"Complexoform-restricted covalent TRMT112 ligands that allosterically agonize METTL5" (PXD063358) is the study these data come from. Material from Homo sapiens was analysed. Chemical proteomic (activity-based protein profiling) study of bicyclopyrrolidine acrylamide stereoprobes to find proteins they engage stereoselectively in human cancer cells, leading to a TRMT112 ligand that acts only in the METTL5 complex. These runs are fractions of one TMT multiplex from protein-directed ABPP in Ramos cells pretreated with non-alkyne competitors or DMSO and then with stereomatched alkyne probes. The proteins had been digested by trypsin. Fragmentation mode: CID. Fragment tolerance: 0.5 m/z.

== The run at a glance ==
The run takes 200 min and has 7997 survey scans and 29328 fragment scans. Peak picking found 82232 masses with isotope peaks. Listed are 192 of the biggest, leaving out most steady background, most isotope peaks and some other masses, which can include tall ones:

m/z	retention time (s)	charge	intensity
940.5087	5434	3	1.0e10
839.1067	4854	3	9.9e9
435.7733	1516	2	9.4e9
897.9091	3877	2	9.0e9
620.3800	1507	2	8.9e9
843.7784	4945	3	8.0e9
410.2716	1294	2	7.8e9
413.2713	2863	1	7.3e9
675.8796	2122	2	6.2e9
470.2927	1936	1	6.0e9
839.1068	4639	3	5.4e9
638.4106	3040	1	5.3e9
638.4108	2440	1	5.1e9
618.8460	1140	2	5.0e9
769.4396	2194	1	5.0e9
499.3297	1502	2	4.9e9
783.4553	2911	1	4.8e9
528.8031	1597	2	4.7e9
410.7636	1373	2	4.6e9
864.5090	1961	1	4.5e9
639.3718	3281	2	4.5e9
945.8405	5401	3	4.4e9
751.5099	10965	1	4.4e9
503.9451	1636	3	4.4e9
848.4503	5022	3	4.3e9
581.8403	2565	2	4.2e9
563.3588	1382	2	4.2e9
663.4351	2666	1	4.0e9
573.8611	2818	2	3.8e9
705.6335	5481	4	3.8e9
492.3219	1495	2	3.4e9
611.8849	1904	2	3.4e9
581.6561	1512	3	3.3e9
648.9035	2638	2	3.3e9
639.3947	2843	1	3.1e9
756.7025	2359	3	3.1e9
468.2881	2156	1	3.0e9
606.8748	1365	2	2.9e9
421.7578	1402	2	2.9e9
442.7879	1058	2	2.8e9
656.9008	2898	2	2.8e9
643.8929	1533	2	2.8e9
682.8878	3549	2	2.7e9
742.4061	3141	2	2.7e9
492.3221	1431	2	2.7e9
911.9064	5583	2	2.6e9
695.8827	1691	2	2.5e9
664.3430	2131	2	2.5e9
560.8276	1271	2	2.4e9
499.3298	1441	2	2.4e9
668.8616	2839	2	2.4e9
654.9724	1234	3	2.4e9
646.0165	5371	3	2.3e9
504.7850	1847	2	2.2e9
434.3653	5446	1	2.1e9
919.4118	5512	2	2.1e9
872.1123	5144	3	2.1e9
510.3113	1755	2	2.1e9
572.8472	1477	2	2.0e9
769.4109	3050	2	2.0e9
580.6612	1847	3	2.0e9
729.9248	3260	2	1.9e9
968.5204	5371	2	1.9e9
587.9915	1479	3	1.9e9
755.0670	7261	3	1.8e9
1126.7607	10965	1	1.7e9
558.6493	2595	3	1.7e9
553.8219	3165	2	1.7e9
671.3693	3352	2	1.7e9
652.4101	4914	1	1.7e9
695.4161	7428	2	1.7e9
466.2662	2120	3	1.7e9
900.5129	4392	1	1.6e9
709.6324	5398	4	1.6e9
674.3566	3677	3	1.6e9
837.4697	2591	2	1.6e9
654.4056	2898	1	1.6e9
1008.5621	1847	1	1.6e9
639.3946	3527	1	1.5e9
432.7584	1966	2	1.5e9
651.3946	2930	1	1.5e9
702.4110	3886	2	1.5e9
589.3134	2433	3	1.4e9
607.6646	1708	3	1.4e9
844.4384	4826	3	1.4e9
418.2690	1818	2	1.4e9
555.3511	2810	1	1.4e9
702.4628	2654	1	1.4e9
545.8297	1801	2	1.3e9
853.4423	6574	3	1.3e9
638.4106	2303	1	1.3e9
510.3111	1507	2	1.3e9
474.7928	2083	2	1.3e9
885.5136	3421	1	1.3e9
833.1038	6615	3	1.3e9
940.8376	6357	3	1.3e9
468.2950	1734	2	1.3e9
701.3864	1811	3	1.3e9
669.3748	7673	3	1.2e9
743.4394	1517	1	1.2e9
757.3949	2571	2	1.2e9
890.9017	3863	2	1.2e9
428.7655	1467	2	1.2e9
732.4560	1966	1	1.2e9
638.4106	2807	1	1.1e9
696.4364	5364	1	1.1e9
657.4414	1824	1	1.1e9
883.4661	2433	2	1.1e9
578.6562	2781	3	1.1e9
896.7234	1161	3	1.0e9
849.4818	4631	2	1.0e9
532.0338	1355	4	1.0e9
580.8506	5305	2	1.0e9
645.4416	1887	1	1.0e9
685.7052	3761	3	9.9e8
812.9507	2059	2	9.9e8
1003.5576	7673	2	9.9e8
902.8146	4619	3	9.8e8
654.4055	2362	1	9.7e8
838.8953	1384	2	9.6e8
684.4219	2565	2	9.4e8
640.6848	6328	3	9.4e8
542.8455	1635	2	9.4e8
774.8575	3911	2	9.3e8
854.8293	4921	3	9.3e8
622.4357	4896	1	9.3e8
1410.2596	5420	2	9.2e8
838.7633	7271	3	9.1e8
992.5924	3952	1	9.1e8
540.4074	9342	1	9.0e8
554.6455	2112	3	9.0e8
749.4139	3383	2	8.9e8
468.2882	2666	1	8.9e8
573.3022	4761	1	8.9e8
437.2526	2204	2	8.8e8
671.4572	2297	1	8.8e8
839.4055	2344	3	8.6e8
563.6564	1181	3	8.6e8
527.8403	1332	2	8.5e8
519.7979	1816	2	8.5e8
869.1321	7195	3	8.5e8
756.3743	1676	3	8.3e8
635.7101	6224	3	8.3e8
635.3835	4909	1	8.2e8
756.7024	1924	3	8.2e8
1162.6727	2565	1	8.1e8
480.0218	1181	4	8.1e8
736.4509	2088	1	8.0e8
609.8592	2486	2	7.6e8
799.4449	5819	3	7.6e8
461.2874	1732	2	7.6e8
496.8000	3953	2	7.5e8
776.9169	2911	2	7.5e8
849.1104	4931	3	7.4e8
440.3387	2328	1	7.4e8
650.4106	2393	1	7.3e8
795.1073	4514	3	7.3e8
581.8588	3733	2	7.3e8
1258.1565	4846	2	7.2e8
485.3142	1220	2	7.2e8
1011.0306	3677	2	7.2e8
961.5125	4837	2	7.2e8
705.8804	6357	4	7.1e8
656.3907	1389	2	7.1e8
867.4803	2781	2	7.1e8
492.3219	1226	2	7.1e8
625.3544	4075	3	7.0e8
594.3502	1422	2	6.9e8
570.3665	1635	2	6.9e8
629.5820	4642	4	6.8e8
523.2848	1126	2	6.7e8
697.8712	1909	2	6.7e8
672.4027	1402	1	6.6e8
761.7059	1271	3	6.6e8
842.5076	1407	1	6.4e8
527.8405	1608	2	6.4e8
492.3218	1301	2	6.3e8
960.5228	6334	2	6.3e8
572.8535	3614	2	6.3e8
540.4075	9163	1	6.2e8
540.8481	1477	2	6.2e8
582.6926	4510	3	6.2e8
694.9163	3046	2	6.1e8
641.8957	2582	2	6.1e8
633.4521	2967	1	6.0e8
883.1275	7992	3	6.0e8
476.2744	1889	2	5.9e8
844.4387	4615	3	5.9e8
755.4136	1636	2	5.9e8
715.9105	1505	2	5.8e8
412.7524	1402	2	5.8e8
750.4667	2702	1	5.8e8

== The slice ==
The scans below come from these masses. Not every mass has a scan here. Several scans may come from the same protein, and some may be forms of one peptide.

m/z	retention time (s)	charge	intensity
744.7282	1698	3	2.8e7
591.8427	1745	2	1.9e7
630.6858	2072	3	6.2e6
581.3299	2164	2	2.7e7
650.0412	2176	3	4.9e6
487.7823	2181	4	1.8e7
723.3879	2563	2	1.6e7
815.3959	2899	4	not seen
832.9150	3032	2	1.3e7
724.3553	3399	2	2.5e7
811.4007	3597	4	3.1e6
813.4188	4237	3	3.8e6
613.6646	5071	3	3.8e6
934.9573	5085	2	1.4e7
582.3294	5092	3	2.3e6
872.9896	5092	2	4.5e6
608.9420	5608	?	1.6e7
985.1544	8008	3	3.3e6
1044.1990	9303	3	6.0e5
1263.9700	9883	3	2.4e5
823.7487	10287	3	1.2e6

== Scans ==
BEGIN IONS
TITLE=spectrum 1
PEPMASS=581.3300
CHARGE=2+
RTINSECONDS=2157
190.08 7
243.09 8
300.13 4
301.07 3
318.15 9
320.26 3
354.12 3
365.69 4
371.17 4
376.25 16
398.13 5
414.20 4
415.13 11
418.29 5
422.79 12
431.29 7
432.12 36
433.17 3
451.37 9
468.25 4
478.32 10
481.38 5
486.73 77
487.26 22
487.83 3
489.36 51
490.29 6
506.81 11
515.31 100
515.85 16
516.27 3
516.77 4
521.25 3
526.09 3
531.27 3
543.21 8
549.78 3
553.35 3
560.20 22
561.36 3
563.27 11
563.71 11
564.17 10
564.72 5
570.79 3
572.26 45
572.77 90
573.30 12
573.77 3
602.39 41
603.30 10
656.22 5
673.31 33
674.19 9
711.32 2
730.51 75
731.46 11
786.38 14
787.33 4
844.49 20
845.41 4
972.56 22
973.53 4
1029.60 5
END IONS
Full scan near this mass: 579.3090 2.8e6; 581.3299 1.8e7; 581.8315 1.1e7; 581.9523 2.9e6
Marked peaks: 190.08: y2 +GN | 318.15: y3 +Q | 432.12: y4 +N | 560.20: y5 +Q | 673.31: y6 +L | 786.38: y7 +I | 376.25: b1 +[+304.2071]-A | 489.36: b2 +I | 602.39: b3 +L | 730.51: b4 +Q | 844.49: b5 +N | 972.56: b6 +Q | 1029.60: b7 +G | 300.13: y3-H2O | 414.20: y4-H2O | 415.13: y4-NH3 | 543.21: y5-NH3 | 656.22: y6-NH3 | 572.77: precursor-H2O^2 | 433.17: y4 iso1 | 490.29: b2 iso1 | 561.36: y5 iso1 | 603.30: b3 iso1 | 674.19: y6 iso1 | 731.46: b4 iso1 | 787.33: y7 iso1 | 845.41: b5 iso1 | 973.53: b6 iso1
ID: [+304.2071]-AILQNQGN
Conf.: 0.99
Other contenders: none found
From: DNA dC->dU-editing enzyme APOBEC-3B (APOBEC3B, Q9UH17) (or a close relative)

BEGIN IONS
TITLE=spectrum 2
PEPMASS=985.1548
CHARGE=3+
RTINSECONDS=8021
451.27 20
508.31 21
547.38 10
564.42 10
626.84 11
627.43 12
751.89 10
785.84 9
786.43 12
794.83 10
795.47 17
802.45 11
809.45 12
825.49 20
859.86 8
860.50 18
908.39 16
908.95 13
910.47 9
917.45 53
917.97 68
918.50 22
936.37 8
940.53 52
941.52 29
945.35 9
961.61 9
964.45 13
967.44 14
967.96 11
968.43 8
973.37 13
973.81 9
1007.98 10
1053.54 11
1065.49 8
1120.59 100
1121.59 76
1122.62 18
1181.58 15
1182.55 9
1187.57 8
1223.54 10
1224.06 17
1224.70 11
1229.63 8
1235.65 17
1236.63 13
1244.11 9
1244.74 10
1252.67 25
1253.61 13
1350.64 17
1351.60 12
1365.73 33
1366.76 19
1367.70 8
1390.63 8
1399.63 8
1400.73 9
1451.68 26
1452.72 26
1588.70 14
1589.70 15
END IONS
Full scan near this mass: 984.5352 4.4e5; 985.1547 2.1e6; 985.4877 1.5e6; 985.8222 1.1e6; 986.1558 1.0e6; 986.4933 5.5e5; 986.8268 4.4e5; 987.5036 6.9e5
Marked peaks: 508.31: y4 | 809.45: y6 +WD | 910.47: y7 +T | 1120.59: y9 +PL | 1235.65: y10 +D | 1350.64: y11 +D | 1451.68: y12 +T | 1588.70: y13 +H | 794.83: y13^2 | 1007.98: y17^2 | 547.38: b2 +[+304.2071]-EI | 825.49: b4 +YD | 940.53: b5 +D | 1053.54: b6 +L | 1181.58: b7 +Q | 1252.67: b8 +A | 1365.73: b9 +L | 751.89: b10^2 +H | 802.45: b11^2 +T | 859.86: b12^2 +D | 917.45: b13^2 +D | 1224.06: b18^2 | 1224.70: a8 | 941.52: b5 iso1 | 1121.59: y9 iso1 | 1182.55: b7 iso1 | 1236.63: y10 iso1 | 1253.61: b8 iso1 | 1351.60: y11 iso1 | 1366.76: b9 iso1 | 1452.72: y12 iso1 | 1589.70: y13 iso1
ID: [+304.2071]-EIYDDLQALHTDDPLTWDYVAR
Conf.: 0.99
Other contenders: none found
From: U3 small nucleolar RNA-associated protein 6 homolog (UTP6, Q9NYH9)

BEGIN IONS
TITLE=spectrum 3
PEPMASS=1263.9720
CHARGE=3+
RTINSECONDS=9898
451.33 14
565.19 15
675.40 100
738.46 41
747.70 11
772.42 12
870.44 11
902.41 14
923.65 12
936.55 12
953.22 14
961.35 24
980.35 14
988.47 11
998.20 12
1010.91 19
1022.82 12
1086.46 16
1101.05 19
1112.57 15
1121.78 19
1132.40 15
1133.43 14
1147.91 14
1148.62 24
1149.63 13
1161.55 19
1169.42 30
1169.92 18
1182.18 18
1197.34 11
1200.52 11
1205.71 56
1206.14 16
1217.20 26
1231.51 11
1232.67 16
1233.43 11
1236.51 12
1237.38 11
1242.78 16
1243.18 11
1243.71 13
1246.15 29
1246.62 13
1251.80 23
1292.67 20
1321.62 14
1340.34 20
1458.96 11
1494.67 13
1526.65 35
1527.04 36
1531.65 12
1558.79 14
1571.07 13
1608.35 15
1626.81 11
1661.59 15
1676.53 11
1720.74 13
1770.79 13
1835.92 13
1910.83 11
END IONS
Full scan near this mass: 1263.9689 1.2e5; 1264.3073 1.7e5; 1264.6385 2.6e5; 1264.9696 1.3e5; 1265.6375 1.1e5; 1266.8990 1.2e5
Marked peaks: 451.33: y1 +K[+304.2071] | 738.46: y4 +SSL | 923.65: y6 +NA | 1148.62: y8 +PQ | 1205.71: y9 +G | 1292.67: y10 +S | 1770.79: y14 | 675.40: b3 +[+304.2071]-EQL | 772.42: b4 +P | 1232.67: b8 | 1494.67: b10 +DF | 1720.74: b12 +LL | 1835.92: b13 +D | 1321.62: b21^2 | 1527.04: b25^2 | 1086.46: b7-NH3 | 1149.63: y8 iso1
ID: [+304.2071]-EQLPPM[+15.9949]SEDFLLDALSEDFSGPQNASSLK[+304.2071]
Conf.: 0.90
Other contenders: none found
From: Calpastatin (CAST, P20810)

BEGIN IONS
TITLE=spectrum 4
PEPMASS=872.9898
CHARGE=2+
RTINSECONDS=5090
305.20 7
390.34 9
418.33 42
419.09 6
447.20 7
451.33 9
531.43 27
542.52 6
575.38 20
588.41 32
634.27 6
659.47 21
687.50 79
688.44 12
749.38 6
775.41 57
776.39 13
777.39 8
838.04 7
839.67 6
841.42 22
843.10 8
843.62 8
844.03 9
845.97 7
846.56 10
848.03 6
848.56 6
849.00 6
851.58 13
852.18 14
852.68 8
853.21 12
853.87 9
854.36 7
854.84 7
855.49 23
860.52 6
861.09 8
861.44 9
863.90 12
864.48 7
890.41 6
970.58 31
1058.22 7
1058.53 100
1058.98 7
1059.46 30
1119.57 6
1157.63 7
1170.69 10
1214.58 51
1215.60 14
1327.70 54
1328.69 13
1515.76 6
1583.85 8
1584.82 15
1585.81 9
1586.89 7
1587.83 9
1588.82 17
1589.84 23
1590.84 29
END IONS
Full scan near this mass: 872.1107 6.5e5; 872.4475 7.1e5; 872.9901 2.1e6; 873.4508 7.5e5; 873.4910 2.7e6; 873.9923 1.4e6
Marked peaks: 575.38: y5 | 775.41: y7 +AE | 890.41: y8 +D | 1058.53: y10 +PA | 1157.63: y11 +V | 1214.58: y12 +G | 1327.70: y13 +I | 418.33: b1 +[+304.2071]-L | 531.43: b2 +I | 588.41: b3 +G | 687.50: b4 +V | 855.49: b6 +PA | 970.58: b7 +D | 1170.69: b9 +AE | 390.34: a1 | 659.47: a4 | 863.90: precursor-H2O^2 | 688.44: b4 iso1 | 776.39: y7 iso1 | 1215.60: y12 iso1 | 1328.69: y13 iso1
ID: [+304.2071]-LIGVPADAEALSER
Conf.: 0.99
Other contenders: none found
From: Protein Spindly (SPDL1, Q96EA4)

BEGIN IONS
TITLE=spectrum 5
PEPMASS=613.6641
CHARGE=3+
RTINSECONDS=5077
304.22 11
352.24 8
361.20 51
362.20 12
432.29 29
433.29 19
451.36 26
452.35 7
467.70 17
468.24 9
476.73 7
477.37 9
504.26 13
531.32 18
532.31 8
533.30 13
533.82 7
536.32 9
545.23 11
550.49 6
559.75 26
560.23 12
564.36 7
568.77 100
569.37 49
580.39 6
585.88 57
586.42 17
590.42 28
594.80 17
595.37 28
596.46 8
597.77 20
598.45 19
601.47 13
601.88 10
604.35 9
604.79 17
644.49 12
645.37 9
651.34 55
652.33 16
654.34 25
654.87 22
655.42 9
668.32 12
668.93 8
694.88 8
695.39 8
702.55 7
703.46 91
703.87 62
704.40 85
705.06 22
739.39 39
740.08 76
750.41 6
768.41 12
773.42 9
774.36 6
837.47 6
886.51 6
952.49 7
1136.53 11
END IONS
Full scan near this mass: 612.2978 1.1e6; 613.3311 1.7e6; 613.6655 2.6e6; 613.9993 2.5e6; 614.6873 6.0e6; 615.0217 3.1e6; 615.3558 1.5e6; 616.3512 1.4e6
Marked peaks: 304.22: y2 +ER | 504.26: y4 +AE | 651.34: y5 +F | 750.41: y6 +V | 837.47: y7 +S | 952.49: y8 +D | 476.73: y8^2 | 1136.53: y10 +PS | 568.77: y10^2 | 477.37: b2 +[+304.2071]-TA | 590.42: b3 +L | 703.46: b4 +L | 352.24: b4^2 | 545.23: b8^2 | 594.80: b9^2 +V | 668.32: b10^2 +F | 703.87: b11^2 +A | 768.41: b12^2 +E | 536.32: b8-H2O^2 | 585.88: b9-H2O^2 | 694.88: b11-H2O^2 | 652.33: y5 iso1
ID: [+304.2071]-TALLPSDSVFAEER
Conf.: 0.99
Other contenders: none found
From: Zinc finger protein 638 (ZNF638, Q14966)

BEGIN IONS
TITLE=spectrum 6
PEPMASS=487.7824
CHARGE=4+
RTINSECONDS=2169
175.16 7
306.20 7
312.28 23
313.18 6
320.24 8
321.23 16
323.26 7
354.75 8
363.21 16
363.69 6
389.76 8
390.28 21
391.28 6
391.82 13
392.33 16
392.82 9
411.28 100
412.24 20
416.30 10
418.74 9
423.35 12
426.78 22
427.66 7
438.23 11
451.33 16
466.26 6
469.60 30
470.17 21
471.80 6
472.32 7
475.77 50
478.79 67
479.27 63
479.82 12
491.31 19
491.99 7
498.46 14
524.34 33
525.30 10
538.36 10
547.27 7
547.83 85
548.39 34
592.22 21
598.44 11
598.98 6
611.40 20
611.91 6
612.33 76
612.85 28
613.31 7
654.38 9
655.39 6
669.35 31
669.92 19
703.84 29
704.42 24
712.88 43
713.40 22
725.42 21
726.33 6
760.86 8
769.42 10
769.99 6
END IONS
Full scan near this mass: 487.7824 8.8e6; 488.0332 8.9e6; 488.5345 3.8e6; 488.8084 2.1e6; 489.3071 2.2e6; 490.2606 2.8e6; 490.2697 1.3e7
Marked peaks: 175.16: y1 +R | 312.28: y2 +H | 411.28: y3 +V | 524.34: y4 +I | 611.40: y5 +S | 306.20: y5^2 | 725.42: y6 +N | 363.21: y6^2 | 426.78: b2^2 +[+304.2071]-K[+304.2071]D | 491.31: b3^2 +E | 547.83: b4^2 +I | 612.33: b5^2 +E | 669.35: b6^2 +N | 712.88: b7^2 +S | 769.42: b8^2 +I | 412.24: y3 iso1 | 525.30: y4 iso1 | 726.33: y6 iso1
ID: [+304.2071]-K[+304.2071]DEIENSIVHR
Conf.: 0.99
Other contenders: none found
From: U3 small nucleolar RNA-associated protein 6 homolog (UTP6, Q9NYH9)

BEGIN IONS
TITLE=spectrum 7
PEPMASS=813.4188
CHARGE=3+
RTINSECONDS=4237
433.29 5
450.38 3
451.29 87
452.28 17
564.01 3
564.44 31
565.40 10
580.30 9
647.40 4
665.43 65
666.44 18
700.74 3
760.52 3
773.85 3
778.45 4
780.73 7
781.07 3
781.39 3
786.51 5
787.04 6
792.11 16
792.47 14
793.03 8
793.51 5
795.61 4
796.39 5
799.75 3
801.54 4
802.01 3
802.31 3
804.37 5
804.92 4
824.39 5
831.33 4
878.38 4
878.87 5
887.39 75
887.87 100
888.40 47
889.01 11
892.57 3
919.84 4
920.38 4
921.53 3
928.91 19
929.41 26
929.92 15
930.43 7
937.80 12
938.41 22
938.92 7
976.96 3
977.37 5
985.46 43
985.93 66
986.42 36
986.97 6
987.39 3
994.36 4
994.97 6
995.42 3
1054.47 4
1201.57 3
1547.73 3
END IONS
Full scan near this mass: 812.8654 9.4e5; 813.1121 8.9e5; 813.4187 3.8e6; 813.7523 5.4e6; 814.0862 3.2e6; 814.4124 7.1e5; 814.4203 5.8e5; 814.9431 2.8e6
Marked peaks: 451.29: y1 +K[+304.2071] | 564.44: y2 +I | 665.43: y3 +T | 778.45: y4 +I | 892.57: y5 +N | 580.30: b2 +[+304.2071]-QM[+15.9949] | 824.39: b4 +PF | 1054.47: b6 +TE | 1201.57: b7 +M[+15.9949] | 773.85: b10^2 +SEE | 887.87: b12^2 +NI | 938.41: b13^2 +T | 647.40: y3-H2O | 760.52: y4-H2O | 928.91: b13-H2O^2 | 985.46: b14-H2O^2 | 452.28: y1 iso1 | 565.40: y2 iso1 | 666.44: y3 iso1
ID: [+304.2071]-QM[+15.9949]PFTEM[+15.9949]SEENITIK[+304.2071]
Conf.: 0.99
Other contenders: none found
From: DNA mismatch repair protein Msh2 (MSH2, P43246)

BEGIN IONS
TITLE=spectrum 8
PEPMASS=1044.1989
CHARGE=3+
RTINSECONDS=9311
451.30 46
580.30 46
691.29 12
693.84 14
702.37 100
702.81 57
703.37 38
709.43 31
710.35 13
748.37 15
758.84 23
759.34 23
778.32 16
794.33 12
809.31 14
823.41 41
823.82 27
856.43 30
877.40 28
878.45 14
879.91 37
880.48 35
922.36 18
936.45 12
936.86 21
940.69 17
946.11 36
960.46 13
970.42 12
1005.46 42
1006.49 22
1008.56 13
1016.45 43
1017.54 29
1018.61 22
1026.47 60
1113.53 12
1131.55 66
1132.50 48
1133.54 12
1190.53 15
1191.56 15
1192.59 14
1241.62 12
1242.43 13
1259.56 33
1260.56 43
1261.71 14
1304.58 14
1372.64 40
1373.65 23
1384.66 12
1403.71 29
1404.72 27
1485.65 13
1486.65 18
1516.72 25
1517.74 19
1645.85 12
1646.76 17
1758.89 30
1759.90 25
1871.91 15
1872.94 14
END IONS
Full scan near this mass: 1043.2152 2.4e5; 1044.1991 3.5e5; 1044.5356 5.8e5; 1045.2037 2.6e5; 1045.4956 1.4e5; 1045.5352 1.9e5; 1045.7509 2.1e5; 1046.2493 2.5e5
Marked peaks: 451.30: y1 +K[+304.2071] | 580.30: y2 +E | 709.43: y3 +E | 856.43: y4 +F | 1016.45: y5 +C[+57.0215] | 1131.55: y6 +D | 1259.56: y7 +Q | 1372.64: y8 +L | 1485.65: y9 +I | 748.37: b4 | 877.40: b5 +E | 1005.46: b6 +Q | 1190.53: b8 +GQ | 1304.58: b9 +N | 1403.71: b10 +V | 702.37: b10^2 | 1516.72: b11 +L | 758.84: b11^2 | 1645.85: b12 +E | 823.41: b12^2 | 1758.89: b13 +I | 879.91: b13^2 | 1871.91: b14 +L | 936.86: b14^2 | 691.29: y3-H2O | 1113.53: y6-H2O | 1241.62: y7-H2O | 1242.43: y18^2 or y7-NH3 | 710.35: y3 iso1 | 878.45: b5 iso1 | 1006.49: b6 iso1 | 1017.54: y5 iso1 | 1132.50: y6 iso1 | 1373.65: y8 iso1 | 1404.72: b10 iso1 | 1517.74: b11 iso1 | 1759.90: b13 iso1 | 1872.94: b14 iso1
ID: [+304.2071]-DINTEQGQNVLEILQDC[+57.0215]FEEK[+304.2071]
Conf.: 0.99
Other contenders: none found
From: Centromere protein C (CENPC, Q03188)

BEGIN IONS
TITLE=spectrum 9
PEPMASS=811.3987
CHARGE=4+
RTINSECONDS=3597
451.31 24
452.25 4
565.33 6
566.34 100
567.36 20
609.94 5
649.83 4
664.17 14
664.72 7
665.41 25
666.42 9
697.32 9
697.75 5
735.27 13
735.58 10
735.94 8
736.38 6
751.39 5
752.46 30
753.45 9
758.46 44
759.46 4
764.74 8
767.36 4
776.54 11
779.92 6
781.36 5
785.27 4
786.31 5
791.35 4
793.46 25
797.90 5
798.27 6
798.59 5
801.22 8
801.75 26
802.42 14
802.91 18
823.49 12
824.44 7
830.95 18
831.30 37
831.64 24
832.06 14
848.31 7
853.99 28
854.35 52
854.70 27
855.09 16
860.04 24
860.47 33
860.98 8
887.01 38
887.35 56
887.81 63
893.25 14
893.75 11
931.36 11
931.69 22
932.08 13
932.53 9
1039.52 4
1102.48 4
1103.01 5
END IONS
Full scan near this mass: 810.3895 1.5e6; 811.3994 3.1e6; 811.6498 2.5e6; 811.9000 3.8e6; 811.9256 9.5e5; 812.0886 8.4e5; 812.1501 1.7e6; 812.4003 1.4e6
Marked peaks: 451.31: y1 +K[+304.2071] | 566.34: y2 +D | 665.41: y3 +V | 752.46: y4 +S | 823.49: y5 +A | 1039.52: y7 +SE | 779.92: b12^2 | 664.17: b15^3 +HMY | 697.32: b16^3 +V | 1102.48: b17^2 +D | 831.30: b20^3 +SEA | 860.47: b21^3 +S | 893.25: b22^3 +V | 931.69: b23^3 +D | 735.58: b17^3 or y4-NH3 | 452.25: y1 iso1 | 567.36: y2 iso1 | 666.42: y3 iso1 | 753.45: y4 iso1 | 824.44: y5 iso1
ID: [+304.2071]-GIPVM[+15.9949]GHSEGIC[+57.0215]HMYVDSEASVDK[+304.2071]
Conf.: 0.75
Other contenders: [+304.2071]-GIPVMGHSEGIC[+57.0215]HM[+15.9949]YVDSEASVDK[+304.2071] (prob. 0.25)
Positional isomers that this scan does not fully resolve.
From: Delta-1-pyrroline-5-carboxylate synthase (ALDH18A1, P54886)

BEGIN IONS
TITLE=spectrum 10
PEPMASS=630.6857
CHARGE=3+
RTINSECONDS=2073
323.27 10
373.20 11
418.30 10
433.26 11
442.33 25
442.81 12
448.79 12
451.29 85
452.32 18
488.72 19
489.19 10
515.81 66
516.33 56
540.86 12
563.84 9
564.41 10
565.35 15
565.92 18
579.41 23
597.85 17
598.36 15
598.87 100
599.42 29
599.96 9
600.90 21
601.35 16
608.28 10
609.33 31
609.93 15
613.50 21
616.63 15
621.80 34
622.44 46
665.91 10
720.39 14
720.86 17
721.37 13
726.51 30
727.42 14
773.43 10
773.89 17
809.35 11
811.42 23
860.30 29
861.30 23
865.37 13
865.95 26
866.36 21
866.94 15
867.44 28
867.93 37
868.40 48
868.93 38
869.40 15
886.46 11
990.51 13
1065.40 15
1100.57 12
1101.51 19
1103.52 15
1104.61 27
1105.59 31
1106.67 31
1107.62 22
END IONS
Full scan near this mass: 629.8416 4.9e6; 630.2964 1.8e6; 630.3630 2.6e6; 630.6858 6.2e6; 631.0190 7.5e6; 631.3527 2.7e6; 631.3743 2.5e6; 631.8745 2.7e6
Marked peaks: 451.29: y1 +K[+304.2071] | 600.90: y5^2 | 773.43: y8^2 +DTE | 860.30: b8 | 720.39: b10^2 +FK[+304.2071] | 516.33: y8^3 or y3^2 | 452.32: y1 iso1
ID: SQEDTEAVFK[+304.2071]K[+304.2071]
Conf.: 0.99
Other contenders: none found
From: U3 small nucleolar RNA-associated protein 6 homolog (UTP6, Q9NYH9)

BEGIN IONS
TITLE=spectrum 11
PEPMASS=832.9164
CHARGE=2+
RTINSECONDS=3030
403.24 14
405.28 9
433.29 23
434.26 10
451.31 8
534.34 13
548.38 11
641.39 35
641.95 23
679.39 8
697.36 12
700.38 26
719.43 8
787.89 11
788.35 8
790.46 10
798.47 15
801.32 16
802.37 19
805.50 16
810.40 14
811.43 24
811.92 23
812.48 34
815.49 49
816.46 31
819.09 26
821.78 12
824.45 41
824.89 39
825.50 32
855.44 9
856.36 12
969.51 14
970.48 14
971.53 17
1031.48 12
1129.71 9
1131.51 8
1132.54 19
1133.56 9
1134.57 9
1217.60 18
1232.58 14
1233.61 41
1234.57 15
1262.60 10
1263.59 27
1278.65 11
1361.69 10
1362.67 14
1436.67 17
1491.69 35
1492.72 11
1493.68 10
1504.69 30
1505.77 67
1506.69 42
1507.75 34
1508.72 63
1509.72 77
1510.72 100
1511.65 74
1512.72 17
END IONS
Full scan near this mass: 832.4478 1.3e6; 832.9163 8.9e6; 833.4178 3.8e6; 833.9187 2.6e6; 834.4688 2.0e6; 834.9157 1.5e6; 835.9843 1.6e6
Marked peaks: 403.24: y3 +VER | 855.44: y6 +C[+57.0215]YE | 1131.51: y8 +YL | 1232.58: y9 +T | 433.29: b1 +[+304.2071]-Q | 534.34: b2 +T | 697.36: b3 +Y | 810.40: b4 +L | 970.48: b5 +C[+57.0215] | 1262.60: b7 +YE | 1361.69: b8 +V | 679.39: b3-H2O | 405.28: a1 | 824.89: precursor-NH3^2
ID: [+304.2071]-QTYLC[+57.0215]YEVER
Conf.: 0.90
Other contenders: none found
From: DNA dC->dU-editing enzyme APOBEC-3B (APOBEC3B, Q9UH17)

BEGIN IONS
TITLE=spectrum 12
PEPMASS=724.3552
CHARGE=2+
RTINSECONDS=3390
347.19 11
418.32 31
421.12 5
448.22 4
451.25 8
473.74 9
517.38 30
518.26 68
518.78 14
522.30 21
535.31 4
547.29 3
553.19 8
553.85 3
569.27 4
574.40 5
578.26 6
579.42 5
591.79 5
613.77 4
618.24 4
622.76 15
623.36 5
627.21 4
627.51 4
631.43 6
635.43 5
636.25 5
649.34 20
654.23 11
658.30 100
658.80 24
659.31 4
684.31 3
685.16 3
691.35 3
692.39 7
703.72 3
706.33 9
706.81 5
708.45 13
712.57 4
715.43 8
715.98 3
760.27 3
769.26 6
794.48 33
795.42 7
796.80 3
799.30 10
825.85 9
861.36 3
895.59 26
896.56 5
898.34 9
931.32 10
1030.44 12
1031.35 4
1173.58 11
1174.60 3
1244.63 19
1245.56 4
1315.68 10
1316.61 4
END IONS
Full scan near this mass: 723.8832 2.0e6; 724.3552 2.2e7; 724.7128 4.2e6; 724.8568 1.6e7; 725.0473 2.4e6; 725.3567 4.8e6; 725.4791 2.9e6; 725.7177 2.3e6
Marked peaks: nothing assigned
ID: not identified

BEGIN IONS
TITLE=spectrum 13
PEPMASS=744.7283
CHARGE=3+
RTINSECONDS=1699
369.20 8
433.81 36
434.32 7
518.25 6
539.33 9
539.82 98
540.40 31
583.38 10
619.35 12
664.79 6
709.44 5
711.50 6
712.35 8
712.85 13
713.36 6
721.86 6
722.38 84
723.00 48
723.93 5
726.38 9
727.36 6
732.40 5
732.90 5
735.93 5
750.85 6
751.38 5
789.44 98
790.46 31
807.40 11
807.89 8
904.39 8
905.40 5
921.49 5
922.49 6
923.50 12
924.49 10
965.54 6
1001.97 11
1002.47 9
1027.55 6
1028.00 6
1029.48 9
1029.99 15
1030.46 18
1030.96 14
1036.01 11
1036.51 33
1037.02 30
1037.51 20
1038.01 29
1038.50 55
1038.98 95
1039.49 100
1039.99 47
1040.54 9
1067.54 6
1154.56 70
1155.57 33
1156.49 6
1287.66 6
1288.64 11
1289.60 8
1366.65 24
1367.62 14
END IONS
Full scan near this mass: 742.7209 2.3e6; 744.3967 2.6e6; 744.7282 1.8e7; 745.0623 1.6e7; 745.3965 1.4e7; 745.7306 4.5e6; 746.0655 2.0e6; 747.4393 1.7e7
Marked peaks: 518.25: y4 | 619.35: y5 +T | 732.40: y6 +I | 789.44: y7 +G | 904.39: y8 +D | 1067.54: y9 +Y | 1154.56: y10 +S | 1366.65: y12 +PD | 369.20: b1^2 +[+304.2071]-K[+304.2071] | 433.81: b2^2 +E | 539.82: b4^2 +PD | 583.38: b5^2 +S | 722.38: b7^2 +YD | 750.85: b8^2 +G | 807.40: b9^2 +I | 965.54: b12^2 +TTN | 1029.99: b13^2 +Q | 709.44: a1 | 790.46: y7 iso1 | 905.40: y8 iso1 | 1155.57: y10 iso1 | 1367.62: y12 iso1
ID: [+304.2071]-K[+304.2071]EPDSYDGITTNQR
Conf.: 0.99
Other contenders: none found
From: Purine nucleoside phosphorylase LACC1 (LACC1, Q8IV20)

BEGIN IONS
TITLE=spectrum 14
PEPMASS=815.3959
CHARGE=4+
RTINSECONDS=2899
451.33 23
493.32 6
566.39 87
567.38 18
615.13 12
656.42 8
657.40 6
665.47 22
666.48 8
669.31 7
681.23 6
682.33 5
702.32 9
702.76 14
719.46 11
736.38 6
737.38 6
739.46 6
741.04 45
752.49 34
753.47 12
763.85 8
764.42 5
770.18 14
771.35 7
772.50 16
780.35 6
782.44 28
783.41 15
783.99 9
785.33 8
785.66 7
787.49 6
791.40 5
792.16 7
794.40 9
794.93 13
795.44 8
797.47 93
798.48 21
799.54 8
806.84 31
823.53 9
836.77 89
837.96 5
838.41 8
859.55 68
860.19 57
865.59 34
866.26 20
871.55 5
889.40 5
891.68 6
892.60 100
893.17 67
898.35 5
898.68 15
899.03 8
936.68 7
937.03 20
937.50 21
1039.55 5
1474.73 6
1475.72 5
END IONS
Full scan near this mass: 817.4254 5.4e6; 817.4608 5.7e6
Marked peaks: 451.33: y1 +K[+304.2071] | 566.39: y2 +D | 665.47: y3 +V | 752.49: y4 +S | 823.53: y5 +A | 1039.55: y7 +SE | 782.44: y11^2 | 702.76: b16^3 | 741.04: b17^3 +D | 836.77: b20^3 +SEA | 865.59: b21^3 +S | 898.68: b22^3 +V | 937.03: b23^3 +D | 567.38: y2 iso1 | 666.48: y3 iso1 | 753.47: y4 iso1
ID: [+304.2071]-GIPVM[+15.9949]GHSEGIC[+57.0215]HM[+15.9949]YVDSEASVDK[+304.2071]
Conf.: 0.95
Other contenders: none found
From: Delta-1-pyrroline-5-carboxylate synthase (ALDH18A1, P54886)

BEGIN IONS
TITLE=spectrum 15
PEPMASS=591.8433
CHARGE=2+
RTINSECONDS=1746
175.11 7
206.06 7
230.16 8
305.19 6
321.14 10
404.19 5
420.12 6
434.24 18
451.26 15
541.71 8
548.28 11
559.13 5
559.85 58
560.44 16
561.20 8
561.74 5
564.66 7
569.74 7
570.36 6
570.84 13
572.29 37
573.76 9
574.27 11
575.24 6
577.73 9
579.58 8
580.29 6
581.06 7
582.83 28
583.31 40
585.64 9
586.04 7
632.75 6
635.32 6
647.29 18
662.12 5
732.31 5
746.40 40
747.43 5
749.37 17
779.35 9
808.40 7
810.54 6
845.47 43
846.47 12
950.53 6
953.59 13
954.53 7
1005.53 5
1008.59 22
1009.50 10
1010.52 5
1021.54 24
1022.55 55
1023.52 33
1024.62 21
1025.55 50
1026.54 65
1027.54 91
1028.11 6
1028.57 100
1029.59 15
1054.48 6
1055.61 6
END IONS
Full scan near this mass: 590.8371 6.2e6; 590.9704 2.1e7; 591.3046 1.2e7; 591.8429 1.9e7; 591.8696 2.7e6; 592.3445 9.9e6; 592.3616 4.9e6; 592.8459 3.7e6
Marked peaks: 175.11: y1 +R | 635.32: y5 | 749.37: y6 +N | 434.24: b1 +[+304.2071]-E | 548.28: b2 +N | 647.29: b3 +V | 746.40: b4 +V | 845.47: b5 +V | 1008.59: b6 +Y | 321.14: y2-NH3 | 420.12: y3-NH3 | 732.31: y6-NH3 | 582.83: precursor-H2O^2 | 747.43: b4 iso1 | 846.47: b5 iso1 | 1009.50: b6 iso1
ID: [+304.2071]-ENVVVYR
Conf.: 0.98
Other contenders: none found
From: DNA excision repair protein ERCC-6-like (ERCC6L, Q2NKX8)

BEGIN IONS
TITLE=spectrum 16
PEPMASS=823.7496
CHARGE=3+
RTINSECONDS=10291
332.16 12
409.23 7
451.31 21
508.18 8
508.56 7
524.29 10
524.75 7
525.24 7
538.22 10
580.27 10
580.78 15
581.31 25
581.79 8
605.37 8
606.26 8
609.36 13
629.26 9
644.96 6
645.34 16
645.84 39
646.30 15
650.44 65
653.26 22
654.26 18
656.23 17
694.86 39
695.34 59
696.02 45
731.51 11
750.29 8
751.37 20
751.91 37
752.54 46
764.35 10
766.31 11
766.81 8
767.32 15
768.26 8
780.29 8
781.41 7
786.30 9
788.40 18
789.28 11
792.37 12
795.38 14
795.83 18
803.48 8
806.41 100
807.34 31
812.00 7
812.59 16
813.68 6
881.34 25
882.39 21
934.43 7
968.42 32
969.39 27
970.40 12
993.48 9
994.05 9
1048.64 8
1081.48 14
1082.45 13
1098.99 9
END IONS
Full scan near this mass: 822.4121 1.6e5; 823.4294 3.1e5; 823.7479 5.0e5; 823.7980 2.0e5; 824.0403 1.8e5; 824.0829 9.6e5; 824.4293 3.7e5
Marked peaks: 409.23: y3 +M[+15.9949]SR | 538.22: y4 +E | 653.26: y5 +D | 766.31: y6 +I | 881.34: y7 +D | 968.42: y8 +S | 1081.48: y9 +L | 934.43: b6 | 645.84: b9^2 +LLE | 695.34: b10^2 +V | 751.91: b11^2 +L | 795.38: b12^2 +S
ID: [+304.2071]-GQTVEDLLEVLSDIDEM[+15.9949]SR
Conf.: 0.90
Other contenders: none found
From: Integrator complex subunit 1 (INTS1, Q8N201)

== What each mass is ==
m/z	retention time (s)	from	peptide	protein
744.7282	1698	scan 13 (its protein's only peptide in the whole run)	[+304.2071]-K[+304.2071]EPDSYDGITTNQR	LACC1 (rests on one peptide)
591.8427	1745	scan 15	[+304.2071]-ENVVVYR	ERCC6L
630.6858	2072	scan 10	SQEDTEAVFK[+304.2071]K[+304.2071]	UTP6
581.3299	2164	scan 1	[+304.2071]-AILQNQGN	APOBEC3B (or a close relative)
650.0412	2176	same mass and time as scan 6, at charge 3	[+304.2071]-K[+304.2071]DEIENSIVHR	UTP6
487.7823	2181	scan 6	[+304.2071]-K[+304.2071]DEIENSIVHR	UTP6
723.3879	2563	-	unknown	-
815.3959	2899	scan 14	[+304.2071]-GIPVM[+15.9949]GHSEGIC[+57.0215]HM[+15.9949]YVDSEASVDK[+304.2071]	ALDH18A1
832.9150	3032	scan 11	[+304.2071]-QTYLC[+57.0215]YEVER	APOBEC3B
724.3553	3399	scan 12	unknown	-
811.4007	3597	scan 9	[+304.2071]-GIPVM[+15.9949]GHSEGIC[+57.0215]HMYVDSEASVDK[+304.2071] (site uncertain)	ALDH18A1
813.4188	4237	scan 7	[+304.2071]-QM[+15.9949]PFTEM[+15.9949]SEENITIK[+304.2071]	MSH2
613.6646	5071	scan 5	[+304.2071]-TALLPSDSVFAEER	ZNF638
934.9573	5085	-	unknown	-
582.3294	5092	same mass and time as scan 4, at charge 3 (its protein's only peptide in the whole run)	[+304.2071]-LIGVPADAEALSER	SPDL1 (rests on one peptide)
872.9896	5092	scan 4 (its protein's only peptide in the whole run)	[+304.2071]-LIGVPADAEALSER	SPDL1 (rests on one peptide)
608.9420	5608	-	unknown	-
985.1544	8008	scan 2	[+304.2071]-EIYDDLQALHTDDPLTWDYVAR	UTP6
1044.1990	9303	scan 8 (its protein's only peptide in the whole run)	[+304.2071]-DINTEQGQNVLEILQDC[+57.0215]FEEK[+304.2071]	CENPC (rests on one peptide)
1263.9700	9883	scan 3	[+304.2071]-EQLPPM[+15.9949]SEDFLLDALSEDFSGPQNASSLK[+304.2071]	CAST
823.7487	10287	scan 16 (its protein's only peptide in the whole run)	[+304.2071]-GQTVEDLLEVLSDIDEM[+15.9949]SR	INTS1 (rests on one peptide)

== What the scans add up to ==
- Scans 1 and 11: 2 peptides of DNA dC->dU-editing enzyme APOBEC-3B (APOBEC3B, Q9UH17). These scans cover residues 213-222 and 375-382 of its 382 residues. 1 of the peptides could also come from a close relative.
- Scans 2, 6 and 10: 3 peptides of U3 small nucleolar RNA-associated protein 6 homolog (UTP6, Q9NYH9). These scans cover residues 81-91, 258-279 and 453-463 of its 597 residues.